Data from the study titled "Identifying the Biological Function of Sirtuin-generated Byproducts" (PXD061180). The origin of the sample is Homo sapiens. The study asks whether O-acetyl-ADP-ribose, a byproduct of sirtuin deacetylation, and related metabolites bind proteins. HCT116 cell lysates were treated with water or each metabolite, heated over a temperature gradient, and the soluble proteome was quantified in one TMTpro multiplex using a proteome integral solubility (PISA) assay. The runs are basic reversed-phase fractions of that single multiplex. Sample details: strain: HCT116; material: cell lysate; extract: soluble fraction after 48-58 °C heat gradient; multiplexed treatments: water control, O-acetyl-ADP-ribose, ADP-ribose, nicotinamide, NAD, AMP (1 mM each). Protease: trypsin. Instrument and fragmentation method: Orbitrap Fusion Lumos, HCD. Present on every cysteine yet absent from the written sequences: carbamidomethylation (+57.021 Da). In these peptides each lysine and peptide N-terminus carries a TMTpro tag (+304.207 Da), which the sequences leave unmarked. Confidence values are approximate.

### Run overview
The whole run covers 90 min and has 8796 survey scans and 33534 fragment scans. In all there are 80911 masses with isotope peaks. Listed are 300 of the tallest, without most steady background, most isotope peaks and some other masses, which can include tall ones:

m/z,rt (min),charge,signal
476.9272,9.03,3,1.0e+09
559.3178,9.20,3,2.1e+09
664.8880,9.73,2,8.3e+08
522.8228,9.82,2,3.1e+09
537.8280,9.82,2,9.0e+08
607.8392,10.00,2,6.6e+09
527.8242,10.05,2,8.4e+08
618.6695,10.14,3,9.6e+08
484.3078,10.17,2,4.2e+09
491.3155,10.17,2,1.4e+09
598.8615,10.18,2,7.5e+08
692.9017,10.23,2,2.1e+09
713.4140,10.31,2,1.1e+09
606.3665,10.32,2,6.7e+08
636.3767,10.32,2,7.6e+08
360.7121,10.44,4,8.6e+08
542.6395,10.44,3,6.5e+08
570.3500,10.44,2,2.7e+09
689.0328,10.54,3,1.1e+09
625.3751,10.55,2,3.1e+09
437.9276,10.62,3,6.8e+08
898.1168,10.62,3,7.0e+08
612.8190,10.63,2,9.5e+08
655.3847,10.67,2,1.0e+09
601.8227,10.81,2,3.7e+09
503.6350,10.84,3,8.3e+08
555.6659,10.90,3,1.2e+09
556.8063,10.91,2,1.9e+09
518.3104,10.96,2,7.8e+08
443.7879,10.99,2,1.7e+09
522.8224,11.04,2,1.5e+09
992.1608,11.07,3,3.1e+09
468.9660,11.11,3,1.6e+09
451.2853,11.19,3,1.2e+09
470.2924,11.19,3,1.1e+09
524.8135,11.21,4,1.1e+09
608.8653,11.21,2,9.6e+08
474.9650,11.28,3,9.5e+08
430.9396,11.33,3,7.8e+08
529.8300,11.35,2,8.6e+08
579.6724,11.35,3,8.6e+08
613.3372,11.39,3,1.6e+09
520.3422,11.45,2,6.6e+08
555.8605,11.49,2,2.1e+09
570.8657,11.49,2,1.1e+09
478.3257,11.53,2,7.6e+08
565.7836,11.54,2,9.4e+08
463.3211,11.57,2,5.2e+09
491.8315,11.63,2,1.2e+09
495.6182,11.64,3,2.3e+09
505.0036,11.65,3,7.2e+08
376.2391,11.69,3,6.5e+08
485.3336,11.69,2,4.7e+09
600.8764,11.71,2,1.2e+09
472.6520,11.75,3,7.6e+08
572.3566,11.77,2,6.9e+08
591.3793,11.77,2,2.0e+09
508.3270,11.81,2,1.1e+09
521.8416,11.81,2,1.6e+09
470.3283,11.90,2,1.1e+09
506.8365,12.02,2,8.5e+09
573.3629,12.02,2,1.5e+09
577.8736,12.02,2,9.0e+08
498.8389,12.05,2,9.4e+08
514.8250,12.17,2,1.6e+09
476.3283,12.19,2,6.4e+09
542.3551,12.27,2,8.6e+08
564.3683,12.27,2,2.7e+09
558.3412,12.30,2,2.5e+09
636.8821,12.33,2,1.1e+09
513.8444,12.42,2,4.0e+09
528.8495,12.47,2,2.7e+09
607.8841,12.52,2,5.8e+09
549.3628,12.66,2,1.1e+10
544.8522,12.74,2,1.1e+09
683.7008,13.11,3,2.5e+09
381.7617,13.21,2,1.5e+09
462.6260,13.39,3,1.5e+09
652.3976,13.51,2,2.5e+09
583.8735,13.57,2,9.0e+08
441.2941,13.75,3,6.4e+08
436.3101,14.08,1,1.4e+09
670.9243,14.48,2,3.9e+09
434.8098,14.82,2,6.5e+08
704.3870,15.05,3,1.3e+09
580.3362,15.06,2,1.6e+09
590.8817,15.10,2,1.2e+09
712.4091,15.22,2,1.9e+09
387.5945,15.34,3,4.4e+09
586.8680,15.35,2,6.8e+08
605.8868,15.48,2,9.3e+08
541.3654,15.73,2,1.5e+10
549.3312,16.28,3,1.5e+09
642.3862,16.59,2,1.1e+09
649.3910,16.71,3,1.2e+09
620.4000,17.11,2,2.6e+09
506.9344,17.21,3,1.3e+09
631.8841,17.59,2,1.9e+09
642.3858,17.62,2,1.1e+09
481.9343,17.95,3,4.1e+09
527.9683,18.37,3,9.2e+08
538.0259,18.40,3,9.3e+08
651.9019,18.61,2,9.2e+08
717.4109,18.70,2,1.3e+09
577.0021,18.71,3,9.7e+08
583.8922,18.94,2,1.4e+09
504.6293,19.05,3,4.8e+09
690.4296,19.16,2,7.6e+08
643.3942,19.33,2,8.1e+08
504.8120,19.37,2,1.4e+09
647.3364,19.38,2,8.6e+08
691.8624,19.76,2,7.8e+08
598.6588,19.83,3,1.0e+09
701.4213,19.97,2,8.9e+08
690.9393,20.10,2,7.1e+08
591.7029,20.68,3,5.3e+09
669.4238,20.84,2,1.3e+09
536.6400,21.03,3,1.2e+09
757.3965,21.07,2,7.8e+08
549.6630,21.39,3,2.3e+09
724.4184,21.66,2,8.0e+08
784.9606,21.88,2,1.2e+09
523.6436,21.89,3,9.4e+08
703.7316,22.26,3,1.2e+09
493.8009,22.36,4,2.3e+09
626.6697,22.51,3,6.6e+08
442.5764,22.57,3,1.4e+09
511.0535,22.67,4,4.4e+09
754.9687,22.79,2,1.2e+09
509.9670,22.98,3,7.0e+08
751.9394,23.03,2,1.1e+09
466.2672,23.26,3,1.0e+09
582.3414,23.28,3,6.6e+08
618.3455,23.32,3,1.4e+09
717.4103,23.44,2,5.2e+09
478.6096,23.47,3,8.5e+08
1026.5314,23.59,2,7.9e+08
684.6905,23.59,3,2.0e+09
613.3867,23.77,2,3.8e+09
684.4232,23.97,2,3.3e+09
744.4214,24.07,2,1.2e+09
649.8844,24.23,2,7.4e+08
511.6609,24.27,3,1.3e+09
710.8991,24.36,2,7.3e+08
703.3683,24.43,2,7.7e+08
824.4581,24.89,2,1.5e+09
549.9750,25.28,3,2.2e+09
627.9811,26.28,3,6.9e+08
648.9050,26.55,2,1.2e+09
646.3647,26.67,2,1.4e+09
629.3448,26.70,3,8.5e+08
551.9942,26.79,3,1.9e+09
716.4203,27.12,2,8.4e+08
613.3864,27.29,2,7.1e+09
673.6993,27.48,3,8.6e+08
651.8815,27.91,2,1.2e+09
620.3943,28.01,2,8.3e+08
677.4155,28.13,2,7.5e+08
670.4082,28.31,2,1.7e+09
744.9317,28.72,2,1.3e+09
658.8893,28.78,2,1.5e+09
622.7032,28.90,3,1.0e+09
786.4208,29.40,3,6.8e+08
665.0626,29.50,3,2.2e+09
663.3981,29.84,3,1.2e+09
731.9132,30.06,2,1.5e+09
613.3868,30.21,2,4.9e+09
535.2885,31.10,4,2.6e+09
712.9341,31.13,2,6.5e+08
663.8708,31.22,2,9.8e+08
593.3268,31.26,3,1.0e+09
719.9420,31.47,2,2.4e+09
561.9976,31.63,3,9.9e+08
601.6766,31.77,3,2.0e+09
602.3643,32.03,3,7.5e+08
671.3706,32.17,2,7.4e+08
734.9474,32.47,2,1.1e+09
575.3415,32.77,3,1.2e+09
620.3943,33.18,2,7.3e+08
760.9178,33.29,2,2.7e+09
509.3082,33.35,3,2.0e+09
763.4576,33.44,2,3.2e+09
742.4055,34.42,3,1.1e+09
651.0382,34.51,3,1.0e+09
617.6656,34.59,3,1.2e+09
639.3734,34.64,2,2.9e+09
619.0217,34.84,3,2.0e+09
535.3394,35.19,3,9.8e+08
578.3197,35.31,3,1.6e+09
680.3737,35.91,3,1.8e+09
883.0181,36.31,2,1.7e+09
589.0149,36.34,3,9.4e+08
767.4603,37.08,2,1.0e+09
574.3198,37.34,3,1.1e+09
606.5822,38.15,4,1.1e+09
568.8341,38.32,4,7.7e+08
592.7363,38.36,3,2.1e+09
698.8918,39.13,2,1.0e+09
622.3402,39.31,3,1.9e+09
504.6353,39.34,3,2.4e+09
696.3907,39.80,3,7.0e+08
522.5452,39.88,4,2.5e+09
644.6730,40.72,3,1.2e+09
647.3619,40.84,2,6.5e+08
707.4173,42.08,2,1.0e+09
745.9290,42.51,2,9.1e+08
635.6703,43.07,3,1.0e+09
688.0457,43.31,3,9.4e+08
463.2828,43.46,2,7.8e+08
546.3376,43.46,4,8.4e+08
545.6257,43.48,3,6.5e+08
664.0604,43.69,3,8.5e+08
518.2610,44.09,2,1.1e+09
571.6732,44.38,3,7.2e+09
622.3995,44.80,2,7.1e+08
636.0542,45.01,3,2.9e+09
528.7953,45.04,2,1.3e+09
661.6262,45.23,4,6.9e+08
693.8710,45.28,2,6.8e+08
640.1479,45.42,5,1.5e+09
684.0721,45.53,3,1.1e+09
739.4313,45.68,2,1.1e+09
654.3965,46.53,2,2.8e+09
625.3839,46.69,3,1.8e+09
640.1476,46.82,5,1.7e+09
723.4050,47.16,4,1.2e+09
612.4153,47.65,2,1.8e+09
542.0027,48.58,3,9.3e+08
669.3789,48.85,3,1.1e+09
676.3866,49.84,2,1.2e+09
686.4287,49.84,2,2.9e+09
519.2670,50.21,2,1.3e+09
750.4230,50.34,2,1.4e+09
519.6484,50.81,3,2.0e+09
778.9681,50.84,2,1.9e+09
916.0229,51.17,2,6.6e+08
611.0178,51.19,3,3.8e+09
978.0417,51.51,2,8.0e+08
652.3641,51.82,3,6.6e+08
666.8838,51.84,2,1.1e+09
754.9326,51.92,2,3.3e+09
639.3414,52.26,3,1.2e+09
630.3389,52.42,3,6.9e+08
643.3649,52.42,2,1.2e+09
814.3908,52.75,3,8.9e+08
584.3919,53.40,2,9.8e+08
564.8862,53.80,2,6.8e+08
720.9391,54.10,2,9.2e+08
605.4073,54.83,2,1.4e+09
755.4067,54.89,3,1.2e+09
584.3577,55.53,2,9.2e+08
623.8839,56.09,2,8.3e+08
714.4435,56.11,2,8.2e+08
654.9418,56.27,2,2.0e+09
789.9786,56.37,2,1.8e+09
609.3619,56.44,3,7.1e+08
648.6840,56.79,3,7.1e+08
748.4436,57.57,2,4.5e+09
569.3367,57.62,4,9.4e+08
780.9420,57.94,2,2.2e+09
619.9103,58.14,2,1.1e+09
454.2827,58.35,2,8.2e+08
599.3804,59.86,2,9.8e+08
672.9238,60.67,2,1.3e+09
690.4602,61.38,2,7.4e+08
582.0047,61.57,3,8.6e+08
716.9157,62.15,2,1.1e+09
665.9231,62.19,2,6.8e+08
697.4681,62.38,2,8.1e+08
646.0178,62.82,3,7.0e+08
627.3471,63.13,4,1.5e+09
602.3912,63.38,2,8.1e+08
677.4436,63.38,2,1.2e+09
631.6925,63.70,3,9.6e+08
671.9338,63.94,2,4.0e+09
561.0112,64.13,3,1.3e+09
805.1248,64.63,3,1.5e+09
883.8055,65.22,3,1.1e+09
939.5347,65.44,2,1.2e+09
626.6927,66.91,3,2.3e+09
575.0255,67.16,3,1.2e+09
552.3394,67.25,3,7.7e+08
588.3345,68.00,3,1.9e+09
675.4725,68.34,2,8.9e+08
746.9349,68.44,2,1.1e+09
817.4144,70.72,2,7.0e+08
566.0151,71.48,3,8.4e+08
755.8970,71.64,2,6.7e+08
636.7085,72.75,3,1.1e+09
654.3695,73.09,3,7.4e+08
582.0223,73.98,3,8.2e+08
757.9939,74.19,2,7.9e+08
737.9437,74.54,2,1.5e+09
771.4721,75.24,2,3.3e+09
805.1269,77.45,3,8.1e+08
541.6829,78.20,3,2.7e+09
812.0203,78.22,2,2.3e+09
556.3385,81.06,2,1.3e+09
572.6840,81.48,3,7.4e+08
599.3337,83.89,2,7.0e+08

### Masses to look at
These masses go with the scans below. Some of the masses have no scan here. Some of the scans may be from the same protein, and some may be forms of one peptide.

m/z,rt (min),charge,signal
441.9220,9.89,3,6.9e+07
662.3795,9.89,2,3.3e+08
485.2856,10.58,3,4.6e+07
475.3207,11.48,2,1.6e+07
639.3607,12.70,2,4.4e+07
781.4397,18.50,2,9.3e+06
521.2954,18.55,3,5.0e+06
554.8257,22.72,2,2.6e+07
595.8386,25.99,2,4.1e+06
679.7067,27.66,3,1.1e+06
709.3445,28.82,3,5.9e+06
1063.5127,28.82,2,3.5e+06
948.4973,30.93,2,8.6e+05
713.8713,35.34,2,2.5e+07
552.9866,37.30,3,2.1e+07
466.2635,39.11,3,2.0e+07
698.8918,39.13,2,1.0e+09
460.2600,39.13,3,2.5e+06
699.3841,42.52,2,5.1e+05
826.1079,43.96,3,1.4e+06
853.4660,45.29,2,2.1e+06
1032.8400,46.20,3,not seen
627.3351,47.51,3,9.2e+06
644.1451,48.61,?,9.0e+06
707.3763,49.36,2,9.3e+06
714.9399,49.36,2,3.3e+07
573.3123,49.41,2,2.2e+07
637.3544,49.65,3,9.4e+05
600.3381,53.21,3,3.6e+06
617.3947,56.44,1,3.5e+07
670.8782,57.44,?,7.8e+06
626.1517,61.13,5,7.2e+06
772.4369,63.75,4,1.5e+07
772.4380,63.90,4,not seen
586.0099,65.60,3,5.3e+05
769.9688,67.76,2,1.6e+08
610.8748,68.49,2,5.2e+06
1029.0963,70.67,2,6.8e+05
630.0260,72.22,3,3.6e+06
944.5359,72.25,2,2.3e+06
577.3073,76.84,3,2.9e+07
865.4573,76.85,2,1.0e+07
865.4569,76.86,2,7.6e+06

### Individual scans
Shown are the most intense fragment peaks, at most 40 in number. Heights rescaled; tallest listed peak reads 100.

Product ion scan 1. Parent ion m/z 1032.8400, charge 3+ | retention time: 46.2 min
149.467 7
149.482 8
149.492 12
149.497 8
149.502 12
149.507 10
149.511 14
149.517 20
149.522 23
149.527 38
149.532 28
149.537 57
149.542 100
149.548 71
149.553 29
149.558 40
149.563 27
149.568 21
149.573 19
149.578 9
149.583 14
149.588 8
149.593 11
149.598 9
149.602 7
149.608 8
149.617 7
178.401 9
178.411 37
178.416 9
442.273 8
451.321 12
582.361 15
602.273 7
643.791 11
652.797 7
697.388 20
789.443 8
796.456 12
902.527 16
Best candidate: HTQENCETWGVNGETGT(-h2o)LVDMK [0.10]; else HTQENCETWGVNGET(-h2o)GTLVDMK [0.10]; else HTQENCET(-h2o)WGVNGETGTLVDMK [0.10]; else HTQENCETWGVNGE(-h2o)TGTLVDMK [0.05]
These differ only in where the modification sits.
Assigned peaks (best match): 451.321 -> y1 +K | 582.361 -> y2 +M | 697.388 -> y3 +D | 796.456 -> y4 +V | 442.273 -> b1 +H | 602.273 -> b7²⁺ | 652.797 -> b8²⁺ +T | 643.791 -> b8-H2O²⁺

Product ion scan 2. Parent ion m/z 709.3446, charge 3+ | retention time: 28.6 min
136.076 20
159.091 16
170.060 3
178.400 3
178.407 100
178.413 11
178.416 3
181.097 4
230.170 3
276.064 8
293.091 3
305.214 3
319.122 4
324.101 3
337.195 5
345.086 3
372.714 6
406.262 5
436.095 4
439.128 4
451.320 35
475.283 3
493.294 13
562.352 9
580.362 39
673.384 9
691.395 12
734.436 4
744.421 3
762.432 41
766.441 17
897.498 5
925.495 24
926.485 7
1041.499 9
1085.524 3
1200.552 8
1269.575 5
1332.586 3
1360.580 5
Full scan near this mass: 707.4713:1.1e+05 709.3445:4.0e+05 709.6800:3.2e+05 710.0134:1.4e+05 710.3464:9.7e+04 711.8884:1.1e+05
Best candidate: TSPTAYCDCWEK [0.99]
Assigned peaks: 451.320 -> y1 +K | 580.362 -> y2 +E | 766.441 -> y3 +W | 1041.499 -> y5 +DC | 406.262 -> b1 +T | 493.294 -> b2 +S | 691.395 -> b4 +PT | 762.432 -> b5 +A | 925.495 -> b6 +Y | 1085.524 -> b7 +C | 1200.552 -> b8 +D | 1360.580 -> b9 +C | 475.283 -> b2-H2O | 673.384 -> b4-H2O | 744.421 -> b5-H2O | 562.352 -> a3 | 734.436 -> a5 | 897.498 -> a6 | 1332.586 -> a9 | 276.064 -> int. CD | 324.101 -> int. YC | 436.095 -> int. CDC | 439.128 -> int. YCD | 136.076 -> immonium Y | 159.091 -> immonium W | 305.214 -> intact tag

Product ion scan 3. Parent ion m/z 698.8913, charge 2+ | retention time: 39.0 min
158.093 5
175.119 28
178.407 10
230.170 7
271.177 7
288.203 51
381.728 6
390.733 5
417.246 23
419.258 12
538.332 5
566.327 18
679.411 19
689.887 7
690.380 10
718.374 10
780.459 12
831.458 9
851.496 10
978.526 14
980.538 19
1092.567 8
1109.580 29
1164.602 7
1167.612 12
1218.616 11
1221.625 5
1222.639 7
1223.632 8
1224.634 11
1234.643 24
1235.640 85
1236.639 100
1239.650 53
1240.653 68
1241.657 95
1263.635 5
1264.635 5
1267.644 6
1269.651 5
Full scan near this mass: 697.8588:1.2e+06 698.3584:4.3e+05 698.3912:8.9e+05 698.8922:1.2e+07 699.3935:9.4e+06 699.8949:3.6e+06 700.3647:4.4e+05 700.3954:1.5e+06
Best candidate: NFITAEELR [0.99]
Assigned peaks: 175.119 -> y1 +R | 288.203 -> y2 +L | 417.246 -> y3 +E | 718.374 -> y6 +TAE | 831.458 -> y7 +I | 978.526 -> y8 +F | 419.258 -> b1 +N | 566.327 -> b2 +F | 679.411 -> b3 +I | 780.459 -> b4 +T | 851.496 -> b5 +A | 980.538 -> b6 +E | 1109.580 -> b7 +E | 158.093 -> y1-NH3 | 271.177 -> y2-NH3 | 538.332 -> a2 | 689.887 -> parent-H2O²⁺ | 690.380 -> parent-NH3²⁺

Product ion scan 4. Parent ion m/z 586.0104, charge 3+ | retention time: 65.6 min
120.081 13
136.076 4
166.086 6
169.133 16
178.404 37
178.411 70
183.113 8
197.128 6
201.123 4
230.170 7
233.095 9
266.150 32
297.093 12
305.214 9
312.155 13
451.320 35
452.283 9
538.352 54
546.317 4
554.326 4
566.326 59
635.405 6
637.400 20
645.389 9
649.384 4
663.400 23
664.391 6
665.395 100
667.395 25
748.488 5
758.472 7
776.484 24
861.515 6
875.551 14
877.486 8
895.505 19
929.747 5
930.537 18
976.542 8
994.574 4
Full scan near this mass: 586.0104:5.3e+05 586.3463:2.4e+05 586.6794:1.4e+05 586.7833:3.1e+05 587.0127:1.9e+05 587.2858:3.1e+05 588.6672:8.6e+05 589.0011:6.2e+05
Best candidate: no confident match

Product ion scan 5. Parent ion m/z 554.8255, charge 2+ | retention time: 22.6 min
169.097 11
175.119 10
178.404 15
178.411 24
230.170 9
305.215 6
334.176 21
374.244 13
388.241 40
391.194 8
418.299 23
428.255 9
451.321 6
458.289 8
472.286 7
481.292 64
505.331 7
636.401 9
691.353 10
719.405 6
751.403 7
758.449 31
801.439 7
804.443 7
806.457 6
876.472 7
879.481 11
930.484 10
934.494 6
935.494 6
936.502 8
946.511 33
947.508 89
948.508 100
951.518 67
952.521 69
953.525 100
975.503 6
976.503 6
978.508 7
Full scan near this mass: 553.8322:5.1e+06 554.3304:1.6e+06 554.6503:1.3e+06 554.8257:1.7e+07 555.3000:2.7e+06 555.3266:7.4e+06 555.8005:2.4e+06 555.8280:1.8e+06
Best candidate: LSNRPAF [0.55]; else ISNRPAF [0.30]
I/L variants: identical fragment masses.
Assigned peaks (best match): 334.176 -> y3 +PAF | 691.353 -> y6 +SNR | 418.299 -> b1 +L | 505.331 -> b2 +S | 388.241 -> b4²⁺ +NR | 472.286 -> b6²⁺ +PA | 758.449 -> b4-NH3 | 428.255 -> b5-NH3²⁺ | 305.215 -> intact tag

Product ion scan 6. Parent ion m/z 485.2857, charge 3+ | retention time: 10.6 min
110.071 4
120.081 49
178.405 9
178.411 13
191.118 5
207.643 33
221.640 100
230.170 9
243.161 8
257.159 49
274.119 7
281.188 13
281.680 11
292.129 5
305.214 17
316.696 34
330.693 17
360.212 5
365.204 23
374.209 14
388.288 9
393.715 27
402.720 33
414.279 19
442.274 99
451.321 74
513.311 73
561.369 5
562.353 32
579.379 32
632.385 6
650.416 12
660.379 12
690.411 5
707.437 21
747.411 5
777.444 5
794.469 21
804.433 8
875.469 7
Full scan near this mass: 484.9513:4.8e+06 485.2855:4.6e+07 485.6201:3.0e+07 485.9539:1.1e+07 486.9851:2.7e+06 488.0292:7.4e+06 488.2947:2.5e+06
Best candidate: HAFSGAQK [0.99]
Assigned peaks: 451.321 -> y1 +K | 579.379 -> y2 +Q | 650.416 -> y3 +A | 707.437 -> y4 +G | 794.469 -> y5 +S | 442.274 -> b1 +H | 221.640 -> b1²⁺ | 513.311 -> b2 +A | 257.159 -> b2²⁺ | 660.379 -> b3 +F | 330.693 -> b3²⁺ | 747.411 -> b4 +S | 374.209 -> b4²⁺ | 804.433 -> b5 +G | 402.720 -> b5²⁺ | 875.469 -> b6 +A | 561.369 -> y2-H2O | 562.353 -> y2-NH3 | 281.680 -> y2-NH3²⁺ | 690.411 -> y4-NH3 | 777.444 -> y5-NH3 | 365.204 -> b4-H2O²⁺ | 393.715 -> b5-H2O²⁺ | 414.279 -> a1 | 632.385 -> a3 | 274.119 -> int. FSG-H2O | 292.129 -> int. FSG | 110.071 -> immonium H | 120.081 -> immonium F | 305.214 -> intact tag

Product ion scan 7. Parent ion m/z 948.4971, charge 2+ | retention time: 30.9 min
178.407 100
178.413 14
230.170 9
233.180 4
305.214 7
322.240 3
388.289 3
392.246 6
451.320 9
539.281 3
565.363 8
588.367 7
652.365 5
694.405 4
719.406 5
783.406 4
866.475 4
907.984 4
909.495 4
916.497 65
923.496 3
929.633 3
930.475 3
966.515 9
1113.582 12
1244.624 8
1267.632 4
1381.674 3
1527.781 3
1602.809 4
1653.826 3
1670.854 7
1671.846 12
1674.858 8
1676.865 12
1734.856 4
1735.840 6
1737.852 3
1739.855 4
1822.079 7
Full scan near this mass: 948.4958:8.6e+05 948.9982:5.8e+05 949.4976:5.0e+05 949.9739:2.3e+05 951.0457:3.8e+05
Best candidate: SM(ox)IMFGSQENK [0.99]
Assigned peaks: 451.320 -> y1 +K | 565.363 -> y2 +N | 694.405 -> y3 +E | 909.495 -> y5 +SQ | 966.515 -> y6 +G | 1113.582 -> y7 +F | 1244.624 -> y8 +M | 392.246 -> b1 +S | 539.281 -> b2 +M(ox) | 652.365 -> b3 +I | 783.406 -> b4 +M | 930.475 -> b5 +F | 588.367 -> b3-CH4SO | 719.406 -> b4-CH4SO | 866.475 -> b5-CH4SO | 923.496 -> b6-CH4SO | 1267.632 -> b9-CH4SO | 1381.674 -> b10-CH4SO | 916.497 -> parent-CH4SO²⁺ | 305.214 -> intact tag

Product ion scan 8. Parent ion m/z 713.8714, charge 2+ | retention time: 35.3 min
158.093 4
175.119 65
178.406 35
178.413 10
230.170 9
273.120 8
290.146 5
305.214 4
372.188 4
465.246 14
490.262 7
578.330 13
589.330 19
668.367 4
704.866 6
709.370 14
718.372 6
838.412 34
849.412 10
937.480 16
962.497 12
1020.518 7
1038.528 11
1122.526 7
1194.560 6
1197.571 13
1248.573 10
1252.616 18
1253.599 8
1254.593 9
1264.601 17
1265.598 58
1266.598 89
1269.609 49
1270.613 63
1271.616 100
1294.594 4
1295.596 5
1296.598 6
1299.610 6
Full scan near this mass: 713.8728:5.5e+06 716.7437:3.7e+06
Best candidate: CLMEVTVDR [0.99]
Assigned peaks: 175.119 -> y1 +R | 290.146 -> y2 +D | 490.262 -> y4 +TV | 589.330 -> y5 +V | 718.372 -> y6 +E | 849.412 -> y7 +M | 962.497 -> y8 +L | 465.246 -> b1 +C | 578.330 -> b2 +L | 709.370 -> b3 +M | 838.412 -> b4 +E | 937.480 -> b5 +V | 1038.528 -> b6 +T | 1252.616 -> b8 +VD | 158.093 -> y1-NH3 | 273.120 -> y2-NH3 | 372.188 -> y3-NH3 | 1020.518 -> b6-H2O | 704.866 -> parent-H2O²⁺ | 305.214 -> intact tag

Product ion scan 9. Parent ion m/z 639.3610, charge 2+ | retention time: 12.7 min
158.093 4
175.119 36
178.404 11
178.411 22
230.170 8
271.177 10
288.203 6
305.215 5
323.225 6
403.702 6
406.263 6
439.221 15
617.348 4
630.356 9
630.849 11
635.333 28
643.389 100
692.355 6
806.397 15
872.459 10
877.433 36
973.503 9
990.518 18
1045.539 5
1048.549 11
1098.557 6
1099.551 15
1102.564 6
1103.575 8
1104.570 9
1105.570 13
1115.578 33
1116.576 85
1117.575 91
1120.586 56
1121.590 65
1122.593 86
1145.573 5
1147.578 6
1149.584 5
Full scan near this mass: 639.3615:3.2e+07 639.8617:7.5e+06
Best candidate: TNDGNAILR [0.99]
Assigned peaks: 175.119 -> y1 +R | 288.203 -> y2 +L | 643.389 -> y6 | 872.459 -> y8 +ND | 406.263 -> b1 +T | 635.333 -> b3 +ND | 692.355 -> b4 +G | 806.397 -> b5 +N | 877.433 -> b6 +A | 990.518 -> b7 +I | 158.093 -> y1-NH3 | 271.177 -> y2-NH3 | 630.356 -> parent-H2O²⁺ | 630.849 -> parent-NH3²⁺ | 305.215 -> intact tag

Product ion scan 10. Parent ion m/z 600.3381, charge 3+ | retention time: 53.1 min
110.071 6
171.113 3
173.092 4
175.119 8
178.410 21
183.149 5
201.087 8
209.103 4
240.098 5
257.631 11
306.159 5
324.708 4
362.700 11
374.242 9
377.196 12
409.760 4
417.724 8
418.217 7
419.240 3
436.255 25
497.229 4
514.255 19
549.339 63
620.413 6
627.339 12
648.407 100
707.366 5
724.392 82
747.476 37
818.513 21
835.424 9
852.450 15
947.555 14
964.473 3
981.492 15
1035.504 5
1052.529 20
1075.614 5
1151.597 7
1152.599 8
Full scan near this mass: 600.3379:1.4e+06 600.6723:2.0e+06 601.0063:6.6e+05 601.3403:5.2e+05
Best candidate: MLVVAEQPLHAMR [0.99]
Assigned peaks: 175.119 -> y1 +R | 306.159 -> y2 +M | 377.196 -> y3 +A | 514.255 -> y4 +H | 257.631 -> y4²⁺ | 627.339 -> y5 +L | 724.392 -> y6 +P | 362.700 -> y6²⁺ | 852.450 -> y7 +Q | 981.492 -> y8 +E | 1052.529 -> y9 +A | 1151.597 -> y10 +V | 436.255 -> b1 +M | 549.339 -> b2 +L | 648.407 -> b3 +V | 747.476 -> b4 +V | 818.513 -> b5 +A | 947.555 -> b6 +E | 1075.614 -> b7 +Q | 497.229 -> y4-NH3 | 707.366 -> y6-NH3 | 835.424 -> y7-NH3 | 418.217 -> y7-NH3²⁺ | 964.473 -> y8-NH3 | 1035.504 -> y9-NH3 | 620.413 -> a3 | 171.113 -> int. VA | 173.092 -> int. AE-CO | 201.087 -> int. AE | 209.103 -> int. HA | 419.240 -> int. PLHA | 110.071 -> immonium H | 1152.599 -> y10+i

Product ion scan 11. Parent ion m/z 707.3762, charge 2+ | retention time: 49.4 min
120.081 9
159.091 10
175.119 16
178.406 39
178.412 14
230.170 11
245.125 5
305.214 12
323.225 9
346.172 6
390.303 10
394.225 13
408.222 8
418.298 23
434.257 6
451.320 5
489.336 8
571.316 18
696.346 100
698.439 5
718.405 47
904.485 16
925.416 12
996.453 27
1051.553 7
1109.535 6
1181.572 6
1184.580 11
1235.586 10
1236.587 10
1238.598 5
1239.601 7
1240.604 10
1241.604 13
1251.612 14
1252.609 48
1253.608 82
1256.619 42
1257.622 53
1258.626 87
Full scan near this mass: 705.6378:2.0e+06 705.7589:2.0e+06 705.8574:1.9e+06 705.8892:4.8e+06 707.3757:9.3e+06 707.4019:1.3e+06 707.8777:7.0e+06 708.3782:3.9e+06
Best candidate: LAGGDWFTSR [0.99]
Assigned peaks: 175.119 -> y1 +R | 696.346 -> y5 | 925.416 -> y8 +GGD | 996.453 -> y9 +A | 418.298 -> b1 +L | 489.336 -> b2 +A | 718.405 -> b5 +GGD | 904.485 -> b6 +W | 1051.553 -> b7 +F | 245.125 -> y2-NH3 | 346.172 -> y3-NH3 | 390.303 -> a1 | 120.081 -> immonium F | 159.091 -> immonium W | 305.214 -> intact tag

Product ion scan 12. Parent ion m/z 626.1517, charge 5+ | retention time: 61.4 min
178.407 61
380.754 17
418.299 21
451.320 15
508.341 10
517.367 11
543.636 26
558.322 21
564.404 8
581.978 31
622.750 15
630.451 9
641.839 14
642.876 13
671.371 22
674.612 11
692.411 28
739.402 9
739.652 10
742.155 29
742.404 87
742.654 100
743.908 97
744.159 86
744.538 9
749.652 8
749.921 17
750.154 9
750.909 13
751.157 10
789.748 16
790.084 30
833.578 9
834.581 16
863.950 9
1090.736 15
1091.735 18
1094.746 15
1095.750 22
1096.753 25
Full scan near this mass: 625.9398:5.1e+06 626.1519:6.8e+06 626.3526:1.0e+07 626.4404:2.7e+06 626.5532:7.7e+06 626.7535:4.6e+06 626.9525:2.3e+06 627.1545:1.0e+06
Best candidate: IVSRPEELREDDVGTGAGLLEIK plus a sodium ion in place of a proton (+21.982 Da), site not determined [0.40]
Assigned peaks: 451.320 -> y1 +K | 564.404 -> y2 +I | 642.876 -> y10²⁺ | 692.411 -> y11²⁺ +V | 749.921 -> y12²⁺ +D | 671.371 -> y16³⁺ | 789.748 -> y19³⁺ +PEE | 418.299 -> b1 +I | 517.367 -> b2 +V | 380.754 -> b4²⁺ +SR | 558.322 -> b7²⁺ +PEE | 543.636 -> b11³⁺ | 581.978 -> b12³⁺ +D | 863.950 -> b12-NH3²⁺ | 622.750 -> parent-NH3⁵⁺ | 790.084 -> y19³⁺+i

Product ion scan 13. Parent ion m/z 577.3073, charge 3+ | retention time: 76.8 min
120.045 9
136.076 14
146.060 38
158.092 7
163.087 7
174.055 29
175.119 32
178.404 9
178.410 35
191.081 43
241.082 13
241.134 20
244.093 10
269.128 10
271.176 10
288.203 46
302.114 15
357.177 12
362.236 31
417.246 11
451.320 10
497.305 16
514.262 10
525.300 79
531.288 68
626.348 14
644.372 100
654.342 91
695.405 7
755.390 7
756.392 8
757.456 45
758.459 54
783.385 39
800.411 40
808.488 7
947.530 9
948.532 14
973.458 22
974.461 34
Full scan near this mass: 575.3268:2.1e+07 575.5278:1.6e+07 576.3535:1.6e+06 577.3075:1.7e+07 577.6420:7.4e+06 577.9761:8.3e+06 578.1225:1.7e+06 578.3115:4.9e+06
Best candidate: GYEEW(kyn)LLNEIR [0.90]
Assigned peaks: 175.119 -> y1 +R | 288.203 -> y2 +I | 417.246 -> y3 +E | 531.288 -> y4 +N | 644.372 -> y5 +L | 757.456 -> y6 +L | 947.530 -> y7 +W(kyn) | 362.236 -> b1 +G | 525.300 -> b2 +Y | 654.342 -> b3 +E | 783.385 -> b4 +E | 973.458 -> b5 +W(kyn) | 158.092 -> y1-NH3 | 271.176 -> y2-NH3 | 514.262 -> y4-NH3 | 497.305 -> a2 | 626.348 -> a3 | 755.390 -> a4 | 244.093 -> int. NE | 357.177 -> int. LNE | 136.076 -> immonium Y

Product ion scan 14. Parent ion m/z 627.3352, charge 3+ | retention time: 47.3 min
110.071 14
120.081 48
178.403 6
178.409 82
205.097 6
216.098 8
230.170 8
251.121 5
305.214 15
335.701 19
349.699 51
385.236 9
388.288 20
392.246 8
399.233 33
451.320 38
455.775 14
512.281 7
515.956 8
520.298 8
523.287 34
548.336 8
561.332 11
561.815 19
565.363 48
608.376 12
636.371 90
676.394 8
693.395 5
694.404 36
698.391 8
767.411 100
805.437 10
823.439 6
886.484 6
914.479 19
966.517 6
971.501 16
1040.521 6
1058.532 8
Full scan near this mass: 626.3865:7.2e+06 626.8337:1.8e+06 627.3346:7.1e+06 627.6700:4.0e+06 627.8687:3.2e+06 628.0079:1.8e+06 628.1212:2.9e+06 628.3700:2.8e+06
Against scan 7, the neutral mass is about 16.00 Da lighter. Recurring here: scan 7's b1, y1, y2, y3 and y6. Shifted by that mass: scan 7's b2 to 523.287, b3 to 636.371, b4 to 767.411, b5 to 914.479.
Best candidate: SMIMFGSQENK [0.99]
Assigned peaks: 451.320 -> y1 +K | 565.363 -> y2 +N | 694.404 -> y3 +E | 966.517 -> y6 +GSQ | 392.246 -> b1 +S | 523.287 -> b2 +M | 636.371 -> b3 +I | 767.411 -> b4 +M | 914.479 -> b5 +F | 971.501 -> b6 +G | 1058.532 -> b7 +S | 548.336 -> y2-NH3 | 676.394 -> y3-H2O | 805.437 -> y4-NH3 | 1040.521 -> b7-H2O | 608.376 -> a3 | 886.484 -> a5 | 205.097 -> int. FG | 216.098 -> int. SQ | 120.081 -> immonium F | 305.214 -> intact tag

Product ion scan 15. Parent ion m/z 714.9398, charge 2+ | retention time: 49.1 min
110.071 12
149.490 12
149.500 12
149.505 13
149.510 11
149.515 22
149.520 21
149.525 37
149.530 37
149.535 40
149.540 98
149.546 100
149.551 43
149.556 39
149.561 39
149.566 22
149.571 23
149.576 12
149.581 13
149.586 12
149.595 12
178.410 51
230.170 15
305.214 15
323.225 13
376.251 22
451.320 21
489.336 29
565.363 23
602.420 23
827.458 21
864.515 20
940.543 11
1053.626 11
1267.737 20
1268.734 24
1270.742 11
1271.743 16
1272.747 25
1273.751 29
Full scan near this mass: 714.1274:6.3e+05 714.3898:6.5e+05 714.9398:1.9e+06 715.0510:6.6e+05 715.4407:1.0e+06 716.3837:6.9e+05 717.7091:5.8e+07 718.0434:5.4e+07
Best candidate: ALIFDNK [0.98]
Assigned peaks: 451.320 -> y1 +K | 565.363 -> y2 +N | 827.458 -> y4 +FD | 940.543 -> y5 +I | 1053.626 -> y6 +L | 376.251 -> b1 +A | 489.336 -> b2 +L | 602.420 -> b3 +I | 864.515 -> b5 +FD | 305.214 -> intact tag

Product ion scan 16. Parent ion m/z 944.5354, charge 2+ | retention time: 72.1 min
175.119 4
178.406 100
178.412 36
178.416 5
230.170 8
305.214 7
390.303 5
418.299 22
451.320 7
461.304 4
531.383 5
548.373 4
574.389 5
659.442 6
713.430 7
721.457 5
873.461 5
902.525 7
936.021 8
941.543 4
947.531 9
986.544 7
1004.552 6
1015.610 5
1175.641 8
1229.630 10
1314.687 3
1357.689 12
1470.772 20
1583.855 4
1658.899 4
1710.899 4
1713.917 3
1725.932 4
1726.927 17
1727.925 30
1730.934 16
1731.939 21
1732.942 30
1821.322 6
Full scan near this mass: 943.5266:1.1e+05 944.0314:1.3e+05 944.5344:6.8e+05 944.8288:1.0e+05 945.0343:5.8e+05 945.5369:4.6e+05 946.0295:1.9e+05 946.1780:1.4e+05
Best candidate: LLQNELCPITLNR [0.99]
Assigned peaks: 175.119 -> y1 +R | 713.430 -> y6 | 873.461 -> y7 +C | 986.544 -> y8 +L | 1229.630 -> y10 +NE | 1357.689 -> y11 +Q | 1470.772 -> y12 +L | 418.299 -> b1 +L | 531.383 -> b2 +L | 659.442 -> b3 +Q | 902.525 -> b5 +NE | 1015.610 -> b6 +L | 1175.641 -> b7 +C | 390.303 -> a1 | 936.021 -> parent-NH3²⁺ | 305.214 -> intact tag

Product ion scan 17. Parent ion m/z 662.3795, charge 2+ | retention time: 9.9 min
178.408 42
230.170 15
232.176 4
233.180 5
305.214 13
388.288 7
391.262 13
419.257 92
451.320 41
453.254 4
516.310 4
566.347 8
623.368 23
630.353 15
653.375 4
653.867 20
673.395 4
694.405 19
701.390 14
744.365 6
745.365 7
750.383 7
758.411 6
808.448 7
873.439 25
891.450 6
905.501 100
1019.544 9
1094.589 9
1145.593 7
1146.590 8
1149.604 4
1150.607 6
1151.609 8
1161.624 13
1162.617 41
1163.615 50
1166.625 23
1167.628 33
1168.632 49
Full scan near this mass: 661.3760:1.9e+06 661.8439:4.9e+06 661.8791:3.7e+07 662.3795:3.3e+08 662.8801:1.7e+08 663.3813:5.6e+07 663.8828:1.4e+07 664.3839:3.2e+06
Best candidate: NPNAGDK [0.99]
Assigned peaks: 451.320 -> y1 +K | 566.347 -> y2 +D | 623.368 -> y3 +G | 694.405 -> y4 +A | 808.448 -> y5 +N | 905.501 -> y6 +P | 453.254 -> y6²⁺ | 419.257 -> b1 +N | 516.310 -> b2 +P | 630.353 -> b3 +N | 701.390 -> b4 +A | 758.411 -> b5 +G | 873.439 -> b6 +D | 391.262 -> a1 | 673.395 -> a4 | 653.375 -> parent-H2O²⁺ | 653.867 -> parent-NH3²⁺ | 305.214 -> intact tag

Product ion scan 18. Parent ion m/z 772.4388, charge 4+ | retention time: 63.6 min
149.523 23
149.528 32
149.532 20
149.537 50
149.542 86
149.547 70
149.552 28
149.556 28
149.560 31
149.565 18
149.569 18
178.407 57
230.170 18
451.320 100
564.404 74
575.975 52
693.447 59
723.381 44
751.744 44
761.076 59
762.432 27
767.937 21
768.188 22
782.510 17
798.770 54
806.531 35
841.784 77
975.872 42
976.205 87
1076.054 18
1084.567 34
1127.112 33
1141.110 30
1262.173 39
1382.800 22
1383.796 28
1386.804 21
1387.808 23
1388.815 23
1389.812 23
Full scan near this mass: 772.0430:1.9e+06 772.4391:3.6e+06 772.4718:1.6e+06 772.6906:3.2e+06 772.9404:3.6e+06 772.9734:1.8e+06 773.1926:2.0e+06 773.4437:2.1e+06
Best candidate: no peptide assigned

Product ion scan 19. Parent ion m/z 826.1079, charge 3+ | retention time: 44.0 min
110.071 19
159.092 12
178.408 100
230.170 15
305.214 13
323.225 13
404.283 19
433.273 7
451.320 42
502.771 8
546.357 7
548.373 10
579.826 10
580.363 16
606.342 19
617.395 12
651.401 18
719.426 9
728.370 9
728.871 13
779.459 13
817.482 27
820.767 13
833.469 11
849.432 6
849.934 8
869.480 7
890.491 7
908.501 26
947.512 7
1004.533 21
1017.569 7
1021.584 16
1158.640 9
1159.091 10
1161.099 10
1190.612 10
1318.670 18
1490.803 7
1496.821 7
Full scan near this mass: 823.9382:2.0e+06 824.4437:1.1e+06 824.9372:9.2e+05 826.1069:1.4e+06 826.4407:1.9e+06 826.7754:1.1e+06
Best candidate: VSDINNGWQHLEQAEK [0.99]
Assigned peaks: 451.320 -> y1 +K | 580.363 -> y2 +E | 651.401 -> y3 +A | 779.459 -> y4 +Q | 908.501 -> y5 +E | 1021.584 -> y6 +L | 1158.640 -> y7 +H | 579.826 -> y7²⁺ | 404.283 -> b1 +V | 606.342 -> b3 +SD | 719.426 -> b4 +I | 833.469 -> b5 +N | 947.512 -> b6 +N | 1004.533 -> b7 +G | 1190.612 -> b8 +W | 1318.670 -> b9 +Q | 728.370 -> b10²⁺ +H | 849.432 -> b12²⁺ +LE | 890.491 -> y5-H2O | 110.071 -> immonium H | 159.092 -> immonium W | 305.214 -> intact tag | 728.871 -> b10²⁺+i | 849.934 -> b12²⁺+i

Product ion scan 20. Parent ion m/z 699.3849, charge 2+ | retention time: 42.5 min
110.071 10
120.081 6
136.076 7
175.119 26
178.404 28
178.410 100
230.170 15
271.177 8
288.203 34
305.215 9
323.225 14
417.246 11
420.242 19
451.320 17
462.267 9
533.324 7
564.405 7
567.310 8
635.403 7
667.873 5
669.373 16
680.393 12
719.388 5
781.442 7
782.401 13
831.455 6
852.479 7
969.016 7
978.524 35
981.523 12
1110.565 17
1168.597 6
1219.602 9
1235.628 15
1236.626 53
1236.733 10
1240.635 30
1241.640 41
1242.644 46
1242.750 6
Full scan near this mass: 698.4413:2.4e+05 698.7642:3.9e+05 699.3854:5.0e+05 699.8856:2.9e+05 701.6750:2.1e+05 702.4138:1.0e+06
Compared with scan 3, this peptide measures about 0.99 Da heavier. The peaks in common include that scan's y1, y2, y3, y7 and y8. Moved by the same mass: scan 3's b1 to 420.242, b2 to 567.310, b3 to 680.393, b4 to 781.442, b5 to 852.479.
Best candidate: N(deam)FITAEELR [0.99]
Assigned peaks: 175.119 -> y1 +R | 288.203 -> y2 +L | 417.246 -> y3 +E | 831.455 -> y7 | 978.524 -> y8 +F | 420.242 -> b1 +N(deam) | 567.310 -> b2 +F | 680.393 -> b3 +I | 781.442 -> b4 +T | 852.479 -> b5 +A | 981.523 -> b6 +E | 1110.565 -> b7 +E | 271.177 -> y2-NH3 | 120.081 -> immonium F | 305.215 -> intact tag

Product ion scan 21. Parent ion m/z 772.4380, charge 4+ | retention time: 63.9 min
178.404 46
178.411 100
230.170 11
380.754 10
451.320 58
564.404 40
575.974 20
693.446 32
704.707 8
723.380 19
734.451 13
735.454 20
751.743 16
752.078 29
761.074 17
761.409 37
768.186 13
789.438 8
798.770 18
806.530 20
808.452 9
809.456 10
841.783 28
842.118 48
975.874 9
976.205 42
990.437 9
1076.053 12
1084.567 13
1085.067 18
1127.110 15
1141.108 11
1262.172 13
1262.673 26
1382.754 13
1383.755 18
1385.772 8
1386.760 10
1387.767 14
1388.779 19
Best candidate: no reliable match

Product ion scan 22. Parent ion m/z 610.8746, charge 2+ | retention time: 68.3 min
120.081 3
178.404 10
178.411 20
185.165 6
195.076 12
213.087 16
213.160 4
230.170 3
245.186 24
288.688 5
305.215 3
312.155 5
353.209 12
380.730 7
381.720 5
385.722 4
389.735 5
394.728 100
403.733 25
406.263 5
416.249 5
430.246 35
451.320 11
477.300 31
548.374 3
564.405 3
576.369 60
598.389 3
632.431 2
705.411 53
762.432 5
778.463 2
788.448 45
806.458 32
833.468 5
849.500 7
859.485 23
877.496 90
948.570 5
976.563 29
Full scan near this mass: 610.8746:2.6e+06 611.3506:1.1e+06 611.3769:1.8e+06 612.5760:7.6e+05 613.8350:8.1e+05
Best candidate: TAVETAVLL [0.99]
Assigned peaks: 245.186 -> y2 +LL | 406.263 -> b1 +T | 477.300 -> b2 +A | 576.369 -> b3 +V | 705.411 -> b4 +E | 806.458 -> b5 +T | 877.496 -> b6 +A | 976.563 -> b7 +V | 788.448 -> b5-H2O | 859.485 -> b6-H2O | 548.374 -> a3 | 778.463 -> a5 | 849.500 -> a6 | 948.570 -> a7 | 185.165 -> int. VL-CO | 213.160 -> int. VL | 305.215 -> intact tag

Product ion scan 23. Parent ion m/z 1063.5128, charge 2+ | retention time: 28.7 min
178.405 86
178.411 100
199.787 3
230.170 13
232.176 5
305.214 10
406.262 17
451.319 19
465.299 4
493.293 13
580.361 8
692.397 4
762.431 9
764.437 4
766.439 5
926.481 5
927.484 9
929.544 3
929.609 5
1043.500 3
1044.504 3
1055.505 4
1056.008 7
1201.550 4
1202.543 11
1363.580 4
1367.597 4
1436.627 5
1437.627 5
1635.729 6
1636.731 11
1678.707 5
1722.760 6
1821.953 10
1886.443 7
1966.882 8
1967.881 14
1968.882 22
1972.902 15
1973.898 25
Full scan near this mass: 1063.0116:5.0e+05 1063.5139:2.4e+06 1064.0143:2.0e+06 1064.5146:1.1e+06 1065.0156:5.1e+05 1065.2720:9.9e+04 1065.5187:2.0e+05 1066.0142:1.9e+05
The same neutral mass as scan 2, in a different charge state and at about the same time. Shared peaks include scan 2's b1, b2, b5, y1, y2 and y3.
Best candidate: TSPTAYCDCWEK [0.99]
Assigned peaks: 451.319 -> y1 +K | 580.361 -> y2 +E | 766.439 -> y3 +W | 406.262 -> b1 +T | 493.293 -> b2 +S | 762.431 -> b5 +PTA | 465.299 -> a2 | 305.214 -> intact tag

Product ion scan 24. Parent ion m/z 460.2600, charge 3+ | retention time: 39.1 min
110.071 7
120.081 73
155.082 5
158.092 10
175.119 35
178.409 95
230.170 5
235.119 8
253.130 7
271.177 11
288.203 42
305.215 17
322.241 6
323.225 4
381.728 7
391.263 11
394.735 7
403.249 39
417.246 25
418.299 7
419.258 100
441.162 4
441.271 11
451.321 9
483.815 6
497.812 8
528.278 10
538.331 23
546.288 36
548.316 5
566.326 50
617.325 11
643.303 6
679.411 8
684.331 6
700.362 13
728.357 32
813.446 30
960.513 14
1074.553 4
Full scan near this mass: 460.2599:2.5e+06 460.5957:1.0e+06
Against scan 3, this peptide measures about 18.01 Da lighter. The peaks in common include scan 3's b1, b2, b3, y1, y2 and y3. Moved by the same mass: scan 3's y6 to 700.362, y7 to 813.446, y8 to 960.513.
Best candidate: NFIT(-h2o)AEELR [0.90]
Assigned peaks: 175.119 -> y1 +R | 288.203 -> y2 +L | 417.246 -> y3 +E | 546.288 -> y4 +E | 617.325 -> y5 +A | 700.362 -> y6 +T(-h2o) | 813.446 -> y7 +I | 960.513 -> y8 +F | 419.258 -> b1 +N | 566.326 -> b2 +F | 679.411 -> b3 +I | 158.092 -> y1-NH3 | 271.177 -> y2-NH3 | 528.278 -> y4-H2O | 548.316 -> b2-H2O | 391.263 -> a1 | 538.331 -> a2 | 155.082 -> int. T(-h2o)A | 120.081 -> immonium F | 305.215 -> intact tag

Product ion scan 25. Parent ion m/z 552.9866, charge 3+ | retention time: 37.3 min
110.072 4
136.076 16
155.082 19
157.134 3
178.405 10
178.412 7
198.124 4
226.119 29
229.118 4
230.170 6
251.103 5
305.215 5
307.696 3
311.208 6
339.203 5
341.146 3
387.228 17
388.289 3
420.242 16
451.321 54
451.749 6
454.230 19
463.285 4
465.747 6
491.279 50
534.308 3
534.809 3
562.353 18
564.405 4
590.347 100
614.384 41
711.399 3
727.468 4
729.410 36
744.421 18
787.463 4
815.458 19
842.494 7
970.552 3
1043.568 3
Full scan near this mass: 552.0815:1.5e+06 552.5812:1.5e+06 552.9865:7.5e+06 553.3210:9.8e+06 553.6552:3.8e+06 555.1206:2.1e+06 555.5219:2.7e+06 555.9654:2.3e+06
Best candidate: DAVPGALDYK [0.99]
Assigned peaks: 451.321 -> y1 +K | 614.384 -> y2 +Y | 307.696 -> y2²⁺ | 729.410 -> y3 +D | 842.494 -> y4 +L | 970.552 -> y6 +GA | 534.308 -> y7²⁺ +P | 420.242 -> b1 +D | 491.279 -> b2 +A | 590.347 -> b3 +V | 744.421 -> b5 +PG | 815.458 -> b6 +A | 1043.568 -> b8 +LD | 711.399 -> y3-H2O | 463.285 -> a2 | 562.353 -> a3 | 787.463 -> a6 | 155.082 -> int. PG | 226.119 -> int. PGA | 229.118 -> int. LD | 339.203 -> int. PGAL | 454.230 -> int. PGALD | 136.076 -> immonium Y | 305.215 -> intact tag | 534.809 -> y7²⁺+i

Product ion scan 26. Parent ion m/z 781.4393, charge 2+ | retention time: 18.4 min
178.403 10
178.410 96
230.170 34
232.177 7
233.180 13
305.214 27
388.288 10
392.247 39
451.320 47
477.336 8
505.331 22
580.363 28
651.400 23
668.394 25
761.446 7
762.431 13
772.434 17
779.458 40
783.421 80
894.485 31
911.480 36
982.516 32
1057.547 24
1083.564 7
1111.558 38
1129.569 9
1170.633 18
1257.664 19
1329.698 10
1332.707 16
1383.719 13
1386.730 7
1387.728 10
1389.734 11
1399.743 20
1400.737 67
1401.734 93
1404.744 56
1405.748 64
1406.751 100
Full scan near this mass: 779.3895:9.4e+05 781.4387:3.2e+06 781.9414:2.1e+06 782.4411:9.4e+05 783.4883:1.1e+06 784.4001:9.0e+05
Best candidate: AFAGTETEK [0.90]
Assigned peaks: 451.320 -> y1 +K | 580.363 -> y2 +E | 982.516 -> b7 | 1111.558 -> b8 +E | 894.485 -> y5-NH3 | 1083.564 -> a8 | 772.434 -> parent-H2O²⁺ | 305.214 -> intact tag

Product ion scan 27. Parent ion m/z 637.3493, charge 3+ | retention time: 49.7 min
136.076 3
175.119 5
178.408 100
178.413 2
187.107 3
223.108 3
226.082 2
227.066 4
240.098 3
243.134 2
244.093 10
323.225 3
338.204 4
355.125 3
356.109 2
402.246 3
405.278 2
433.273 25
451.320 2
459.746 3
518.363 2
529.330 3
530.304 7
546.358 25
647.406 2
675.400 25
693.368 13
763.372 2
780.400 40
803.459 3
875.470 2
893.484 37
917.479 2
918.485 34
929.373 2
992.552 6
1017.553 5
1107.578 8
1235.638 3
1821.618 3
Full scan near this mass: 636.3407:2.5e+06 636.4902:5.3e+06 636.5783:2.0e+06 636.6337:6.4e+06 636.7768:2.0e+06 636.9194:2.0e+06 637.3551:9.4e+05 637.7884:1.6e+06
Best candidate: QLEQDVLSYQNLR [0.99]
Assigned peaks: 175.119 -> y1 +R | 402.246 -> y3 +NL | 530.304 -> y4 +Q | 693.368 -> y5 +Y | 780.400 -> y6 +S | 893.484 -> y7 +L | 992.552 -> y8 +V | 1107.578 -> y9 +D | 1235.638 -> y10 +Q | 433.273 -> b1 +Q | 546.358 -> b2 +L | 675.400 -> b3 +E | 803.459 -> b4 +Q | 918.485 -> b5 +D | 1017.553 -> b6 +V | 763.372 -> y6-NH3 | 875.470 -> y7-H2O | 529.330 -> b2-NH3 | 405.278 -> a1 | 518.363 -> a2 | 647.406 -> a3 | 243.134 -> int. LE | 244.093 -> int. QD | 136.076 -> immonium Y

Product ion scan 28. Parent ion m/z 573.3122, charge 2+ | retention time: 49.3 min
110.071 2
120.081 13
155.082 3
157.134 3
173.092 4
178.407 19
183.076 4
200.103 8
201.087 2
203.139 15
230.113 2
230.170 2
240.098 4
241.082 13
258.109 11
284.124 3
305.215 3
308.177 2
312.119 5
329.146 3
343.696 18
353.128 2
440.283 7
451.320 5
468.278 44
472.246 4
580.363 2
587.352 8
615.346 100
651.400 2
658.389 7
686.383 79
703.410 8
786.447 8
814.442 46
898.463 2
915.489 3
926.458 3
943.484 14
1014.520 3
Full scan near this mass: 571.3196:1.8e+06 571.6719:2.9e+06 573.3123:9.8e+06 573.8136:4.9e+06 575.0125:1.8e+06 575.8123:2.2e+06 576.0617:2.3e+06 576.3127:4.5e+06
Best candidate: YFAQEAL [0.85]; else YFAQEAI [0.15]
I/L variants: identical fragment masses.
Assigned peaks (best match): 203.139 -> y2 +AL | 468.278 -> b1 +Y | 615.346 -> b2 +F | 686.383 -> b3 +A | 814.442 -> b4 +Q | 943.484 -> b5 +E | 1014.520 -> b6 +A | 926.458 -> b5-NH3 | 440.283 -> a1 | 587.352 -> a2 | 658.389 -> a3 | 786.447 -> a4 | 915.489 -> a5 | 173.092 -> int. EA-CO | 183.076 -> int. EA-H2O | 200.103 -> int. AQ | 201.087 -> int. EA | 230.113 -> int. QE-CO | 240.098 -> int. QE-H2O | 258.109 -> int. QE | 329.146 -> int. AQE | 120.081 -> immonium F | 305.215 -> intact tag

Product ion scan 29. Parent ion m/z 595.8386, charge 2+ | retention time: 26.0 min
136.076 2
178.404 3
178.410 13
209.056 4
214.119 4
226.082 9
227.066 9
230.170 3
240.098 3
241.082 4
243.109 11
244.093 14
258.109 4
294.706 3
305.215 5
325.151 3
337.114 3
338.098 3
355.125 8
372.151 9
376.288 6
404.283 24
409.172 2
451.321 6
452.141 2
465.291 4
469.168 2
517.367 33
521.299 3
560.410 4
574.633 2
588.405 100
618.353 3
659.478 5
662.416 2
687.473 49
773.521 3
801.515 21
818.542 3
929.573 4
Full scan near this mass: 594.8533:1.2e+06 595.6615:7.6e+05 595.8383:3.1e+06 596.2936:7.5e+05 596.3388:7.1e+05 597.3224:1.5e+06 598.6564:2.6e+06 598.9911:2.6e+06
Best candidate: VLAVNQEN [0.99]
Assigned peaks: 404.283 -> b1 +V | 517.367 -> b2 +L | 588.405 -> b3 +A | 687.473 -> b4 +V | 801.515 -> b5 +N | 929.573 -> b6 +Q | 244.093 -> y2-H2O | 372.151 -> y3-H2O | 376.288 -> a1 | 560.410 -> a3 | 659.478 -> a4 | 773.521 -> a5 | 214.119 -> int. VN | 240.098 -> int. QE-H2O | 243.109 -> int. NQ | 258.109 -> int. QE | 305.215 -> intact tag

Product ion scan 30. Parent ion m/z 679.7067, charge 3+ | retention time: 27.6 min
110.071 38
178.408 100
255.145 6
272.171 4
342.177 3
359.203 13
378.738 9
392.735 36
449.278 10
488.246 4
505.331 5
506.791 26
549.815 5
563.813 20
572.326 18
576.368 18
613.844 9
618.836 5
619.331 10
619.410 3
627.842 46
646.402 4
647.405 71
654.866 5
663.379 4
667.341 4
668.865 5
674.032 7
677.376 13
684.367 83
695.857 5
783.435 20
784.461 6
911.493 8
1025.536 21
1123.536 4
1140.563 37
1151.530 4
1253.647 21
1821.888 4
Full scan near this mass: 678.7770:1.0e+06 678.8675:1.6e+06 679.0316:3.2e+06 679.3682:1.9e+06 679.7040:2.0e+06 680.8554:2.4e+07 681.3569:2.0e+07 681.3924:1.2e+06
Best candidate: SIAAHLDNQVPVESPR [0.99]
Assigned peaks: 272.171 -> y2 +PR | 359.203 -> y3 +S | 488.246 -> y4 +E | 684.367 -> y6 +PV | 783.435 -> y7 +V | 911.493 -> y8 +Q | 1025.536 -> y9 +N | 1140.563 -> y10 +D | 1253.647 -> y11 +L | 695.857 -> y12²⁺ +H | 505.331 -> b2 +SI | 576.368 -> b3 +A | 647.405 -> b4 +A | 784.461 -> b5 +H | 392.735 -> b5²⁺ | 449.278 -> b6²⁺ +L | 506.791 -> b7²⁺ +D | 563.813 -> b8²⁺ +N | 627.842 -> b9²⁺ +Q | 677.376 -> b10²⁺ +V | 255.145 -> y2-NH3 | 342.177 -> y3-NH3 | 667.341 -> y6-NH3 | 1123.536 -> y10-NH3 | 618.836 -> b9-H2O²⁺ | 619.331 -> b9-NH3²⁺ | 668.865 -> b10-NH3²⁺ | 619.410 -> a4 | 674.032 -> parent-NH3³⁺ | 110.071 -> immonium H

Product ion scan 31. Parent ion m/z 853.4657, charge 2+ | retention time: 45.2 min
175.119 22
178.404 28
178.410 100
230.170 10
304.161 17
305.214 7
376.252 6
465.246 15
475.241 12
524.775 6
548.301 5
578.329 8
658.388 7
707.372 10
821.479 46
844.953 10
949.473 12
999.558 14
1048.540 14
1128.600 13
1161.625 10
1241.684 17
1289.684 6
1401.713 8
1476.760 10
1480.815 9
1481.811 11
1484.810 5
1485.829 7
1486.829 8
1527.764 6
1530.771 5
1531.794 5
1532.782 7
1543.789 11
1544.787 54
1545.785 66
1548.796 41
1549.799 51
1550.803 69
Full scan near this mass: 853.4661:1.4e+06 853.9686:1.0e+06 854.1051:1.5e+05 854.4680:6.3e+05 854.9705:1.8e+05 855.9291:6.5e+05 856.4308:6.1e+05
Best candidate: CIENQVLQLER [0.99]
Assigned peaks: 175.119 -> y1 +R | 304.161 -> y2 +E | 658.388 -> y5 +LQL | 999.558 -> y8 +NQV | 1128.600 -> y9 +E | 1241.684 -> y10 +I | 465.246 -> b1 +C | 578.329 -> b2 +I | 707.372 -> b3 +E | 949.473 -> b5 +NQ | 1048.540 -> b6 +V | 1161.625 -> b7 +L | 1289.684 -> b8 +Q | 844.953 -> parent-NH3²⁺ | 305.214 -> intact tag

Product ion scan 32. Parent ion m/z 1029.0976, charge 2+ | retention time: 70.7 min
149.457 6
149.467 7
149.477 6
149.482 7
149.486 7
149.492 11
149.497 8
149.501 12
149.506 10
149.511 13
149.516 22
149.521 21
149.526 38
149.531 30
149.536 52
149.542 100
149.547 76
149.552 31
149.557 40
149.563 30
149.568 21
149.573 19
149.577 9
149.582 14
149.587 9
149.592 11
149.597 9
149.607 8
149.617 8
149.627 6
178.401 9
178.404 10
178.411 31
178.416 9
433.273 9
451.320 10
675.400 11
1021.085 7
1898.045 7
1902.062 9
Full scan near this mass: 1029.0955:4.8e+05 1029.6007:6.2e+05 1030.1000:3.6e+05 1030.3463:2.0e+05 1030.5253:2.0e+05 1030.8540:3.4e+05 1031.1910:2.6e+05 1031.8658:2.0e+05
Best candidate: QLEINFNTLQTK [0.25]
Assigned peaks: 451.320 -> y1 +K | 433.273 -> b1 +Q | 675.400 -> b3 +LE

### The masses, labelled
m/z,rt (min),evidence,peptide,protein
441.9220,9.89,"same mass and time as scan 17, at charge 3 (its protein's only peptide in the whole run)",NPNAGDK,DNAJA2 (rests on one peptide)
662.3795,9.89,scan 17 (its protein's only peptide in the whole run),NPNAGDK,DNAJA2 (rests on one peptide)
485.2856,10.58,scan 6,HAFSGAQK,ACTN4 (or a close relative)
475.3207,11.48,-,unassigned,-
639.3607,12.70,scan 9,TNDGNAILR,CCT3
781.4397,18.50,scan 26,AFAGTETEK,CDK5RAP2
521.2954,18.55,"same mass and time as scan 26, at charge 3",AFAGTETEK,CDK5RAP2
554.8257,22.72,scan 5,LSNRPAF (I or L uncertain),ACTN4 (or a close relative)
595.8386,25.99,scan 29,VLAVNQEN,ACTN4 (or a close relative)
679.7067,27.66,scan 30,SIAAHLDNQVPVESPR,DAP3
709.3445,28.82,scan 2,TSPTAYCDCWEK,UBR5
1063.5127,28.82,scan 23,TSPTAYCDCWEK,UBR5
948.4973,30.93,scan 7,SM(ox)IMFGSQENK,UBR5
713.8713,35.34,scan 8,CLMEVTVDR,UBR5
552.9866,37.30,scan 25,DAVPGALDYK,ACTN4
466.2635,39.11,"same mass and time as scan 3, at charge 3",NFITAEELR,ACTN4
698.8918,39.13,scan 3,NFITAEELR,ACTN4
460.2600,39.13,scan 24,NFIT(-h2o)AEELR,ACTN4
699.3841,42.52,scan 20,N(deam)FITAEELR,ACTN4
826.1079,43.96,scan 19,VSDINNGWQHLEQAEK,ACTN4
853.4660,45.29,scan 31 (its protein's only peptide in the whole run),CIENQVLQLER,NADSYN1 (rests on one peptide)
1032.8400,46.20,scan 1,HTQENCETWGVNGETGT(-h2o)LVDMK (only a guess),"CCT3, if the peptide is right"
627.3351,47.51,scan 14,SMIMFGSQENK,UBR5
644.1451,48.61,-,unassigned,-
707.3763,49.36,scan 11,LAGGDWFTSR,PPP2R1A
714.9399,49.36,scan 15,ALIFDNK,ACTN4 (or a close relative)
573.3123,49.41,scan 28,YFAQEAL,PPP2R1A (or a close relative)
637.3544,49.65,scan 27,QLEQDVLSYQNLR,CDK5RAP2
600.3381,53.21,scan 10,MLVVAEQPLHAMR,UBR5
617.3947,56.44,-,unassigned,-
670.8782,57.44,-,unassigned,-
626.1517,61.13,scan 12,IVSRPEELREDDVGTGAGLLEIK with a sodium ion in place of a proton (+21.982 Da) (unlocalised) (only a guess),"CCT3, if the peptide is right"
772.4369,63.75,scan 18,unassigned,-
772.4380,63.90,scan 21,unassigned,-
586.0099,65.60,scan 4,unassigned,-
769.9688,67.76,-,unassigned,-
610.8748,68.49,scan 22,TAVETAVLL,CCT3
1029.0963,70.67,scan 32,QLEINFNTLQTK (only a guess),"ACTN4 (or a close relative), if the peptide is right"
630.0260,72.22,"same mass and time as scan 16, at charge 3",LLQNELCPITLNR,UBR5
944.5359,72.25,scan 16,LLQNELCPITLNR,UBR5
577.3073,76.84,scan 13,GYEEW(kyn)LLNEIR,ACTN4 (or a close relative)
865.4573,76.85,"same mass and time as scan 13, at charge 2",GYEEW(kyn)LLNEIR,ACTN4 (or a close relative)
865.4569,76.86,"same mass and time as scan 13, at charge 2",GYEEW(kyn)LLNEIR,ACTN4 (or a close relative)

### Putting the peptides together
- Scans 2, 7, 8, 10, 14, 16 and 23: 5 peptides of E3 ubiquitin-protein ligase UBR5 (UBR5, O95071). These scans cover residues 1226-1237, 1341-1351, 2084-2092, 2540-2552 and 2643-2655 of its 2799 residues.
- Scans 3, 5, 6, 13, 15, 19, 20, 24, 25 and 29: 8 peptides of Alpha-actinin-4 (ACTN4, O43707). These scans cover residues 266-273, 284-291, 366-372, 380-406, 717-723, 860-868 and 890-899 of its 911 residues. 5 of the peptides could also come from a close relative. Scan 32 may belong here too.
- Scans 9 and 22: 2 peptides of T-complex protein 1 subunit gamma (CCT3, P49368). These scans cover residues 60-68 and 508-516 of its 545 residues. Scans 1 and 12 may belong here too.
- Scans 11 and 28: 2 peptides of Serine/threonine-protein phosphatase 2A 65 kDa regulatory subunit A alpha isoform (PPP2R1A, P30153). These scans cover residues 135-144 and 577-583 of its 589 residues. 1 of the peptides could also come from a close relative.
- Scans 26 and 27: 2 peptides of CDK5 regulatory subunit-associated protein 2 (CDK5RAP2, Q96SN8). These scans cover residues 181-189 and 593-605 of its 1893 residues.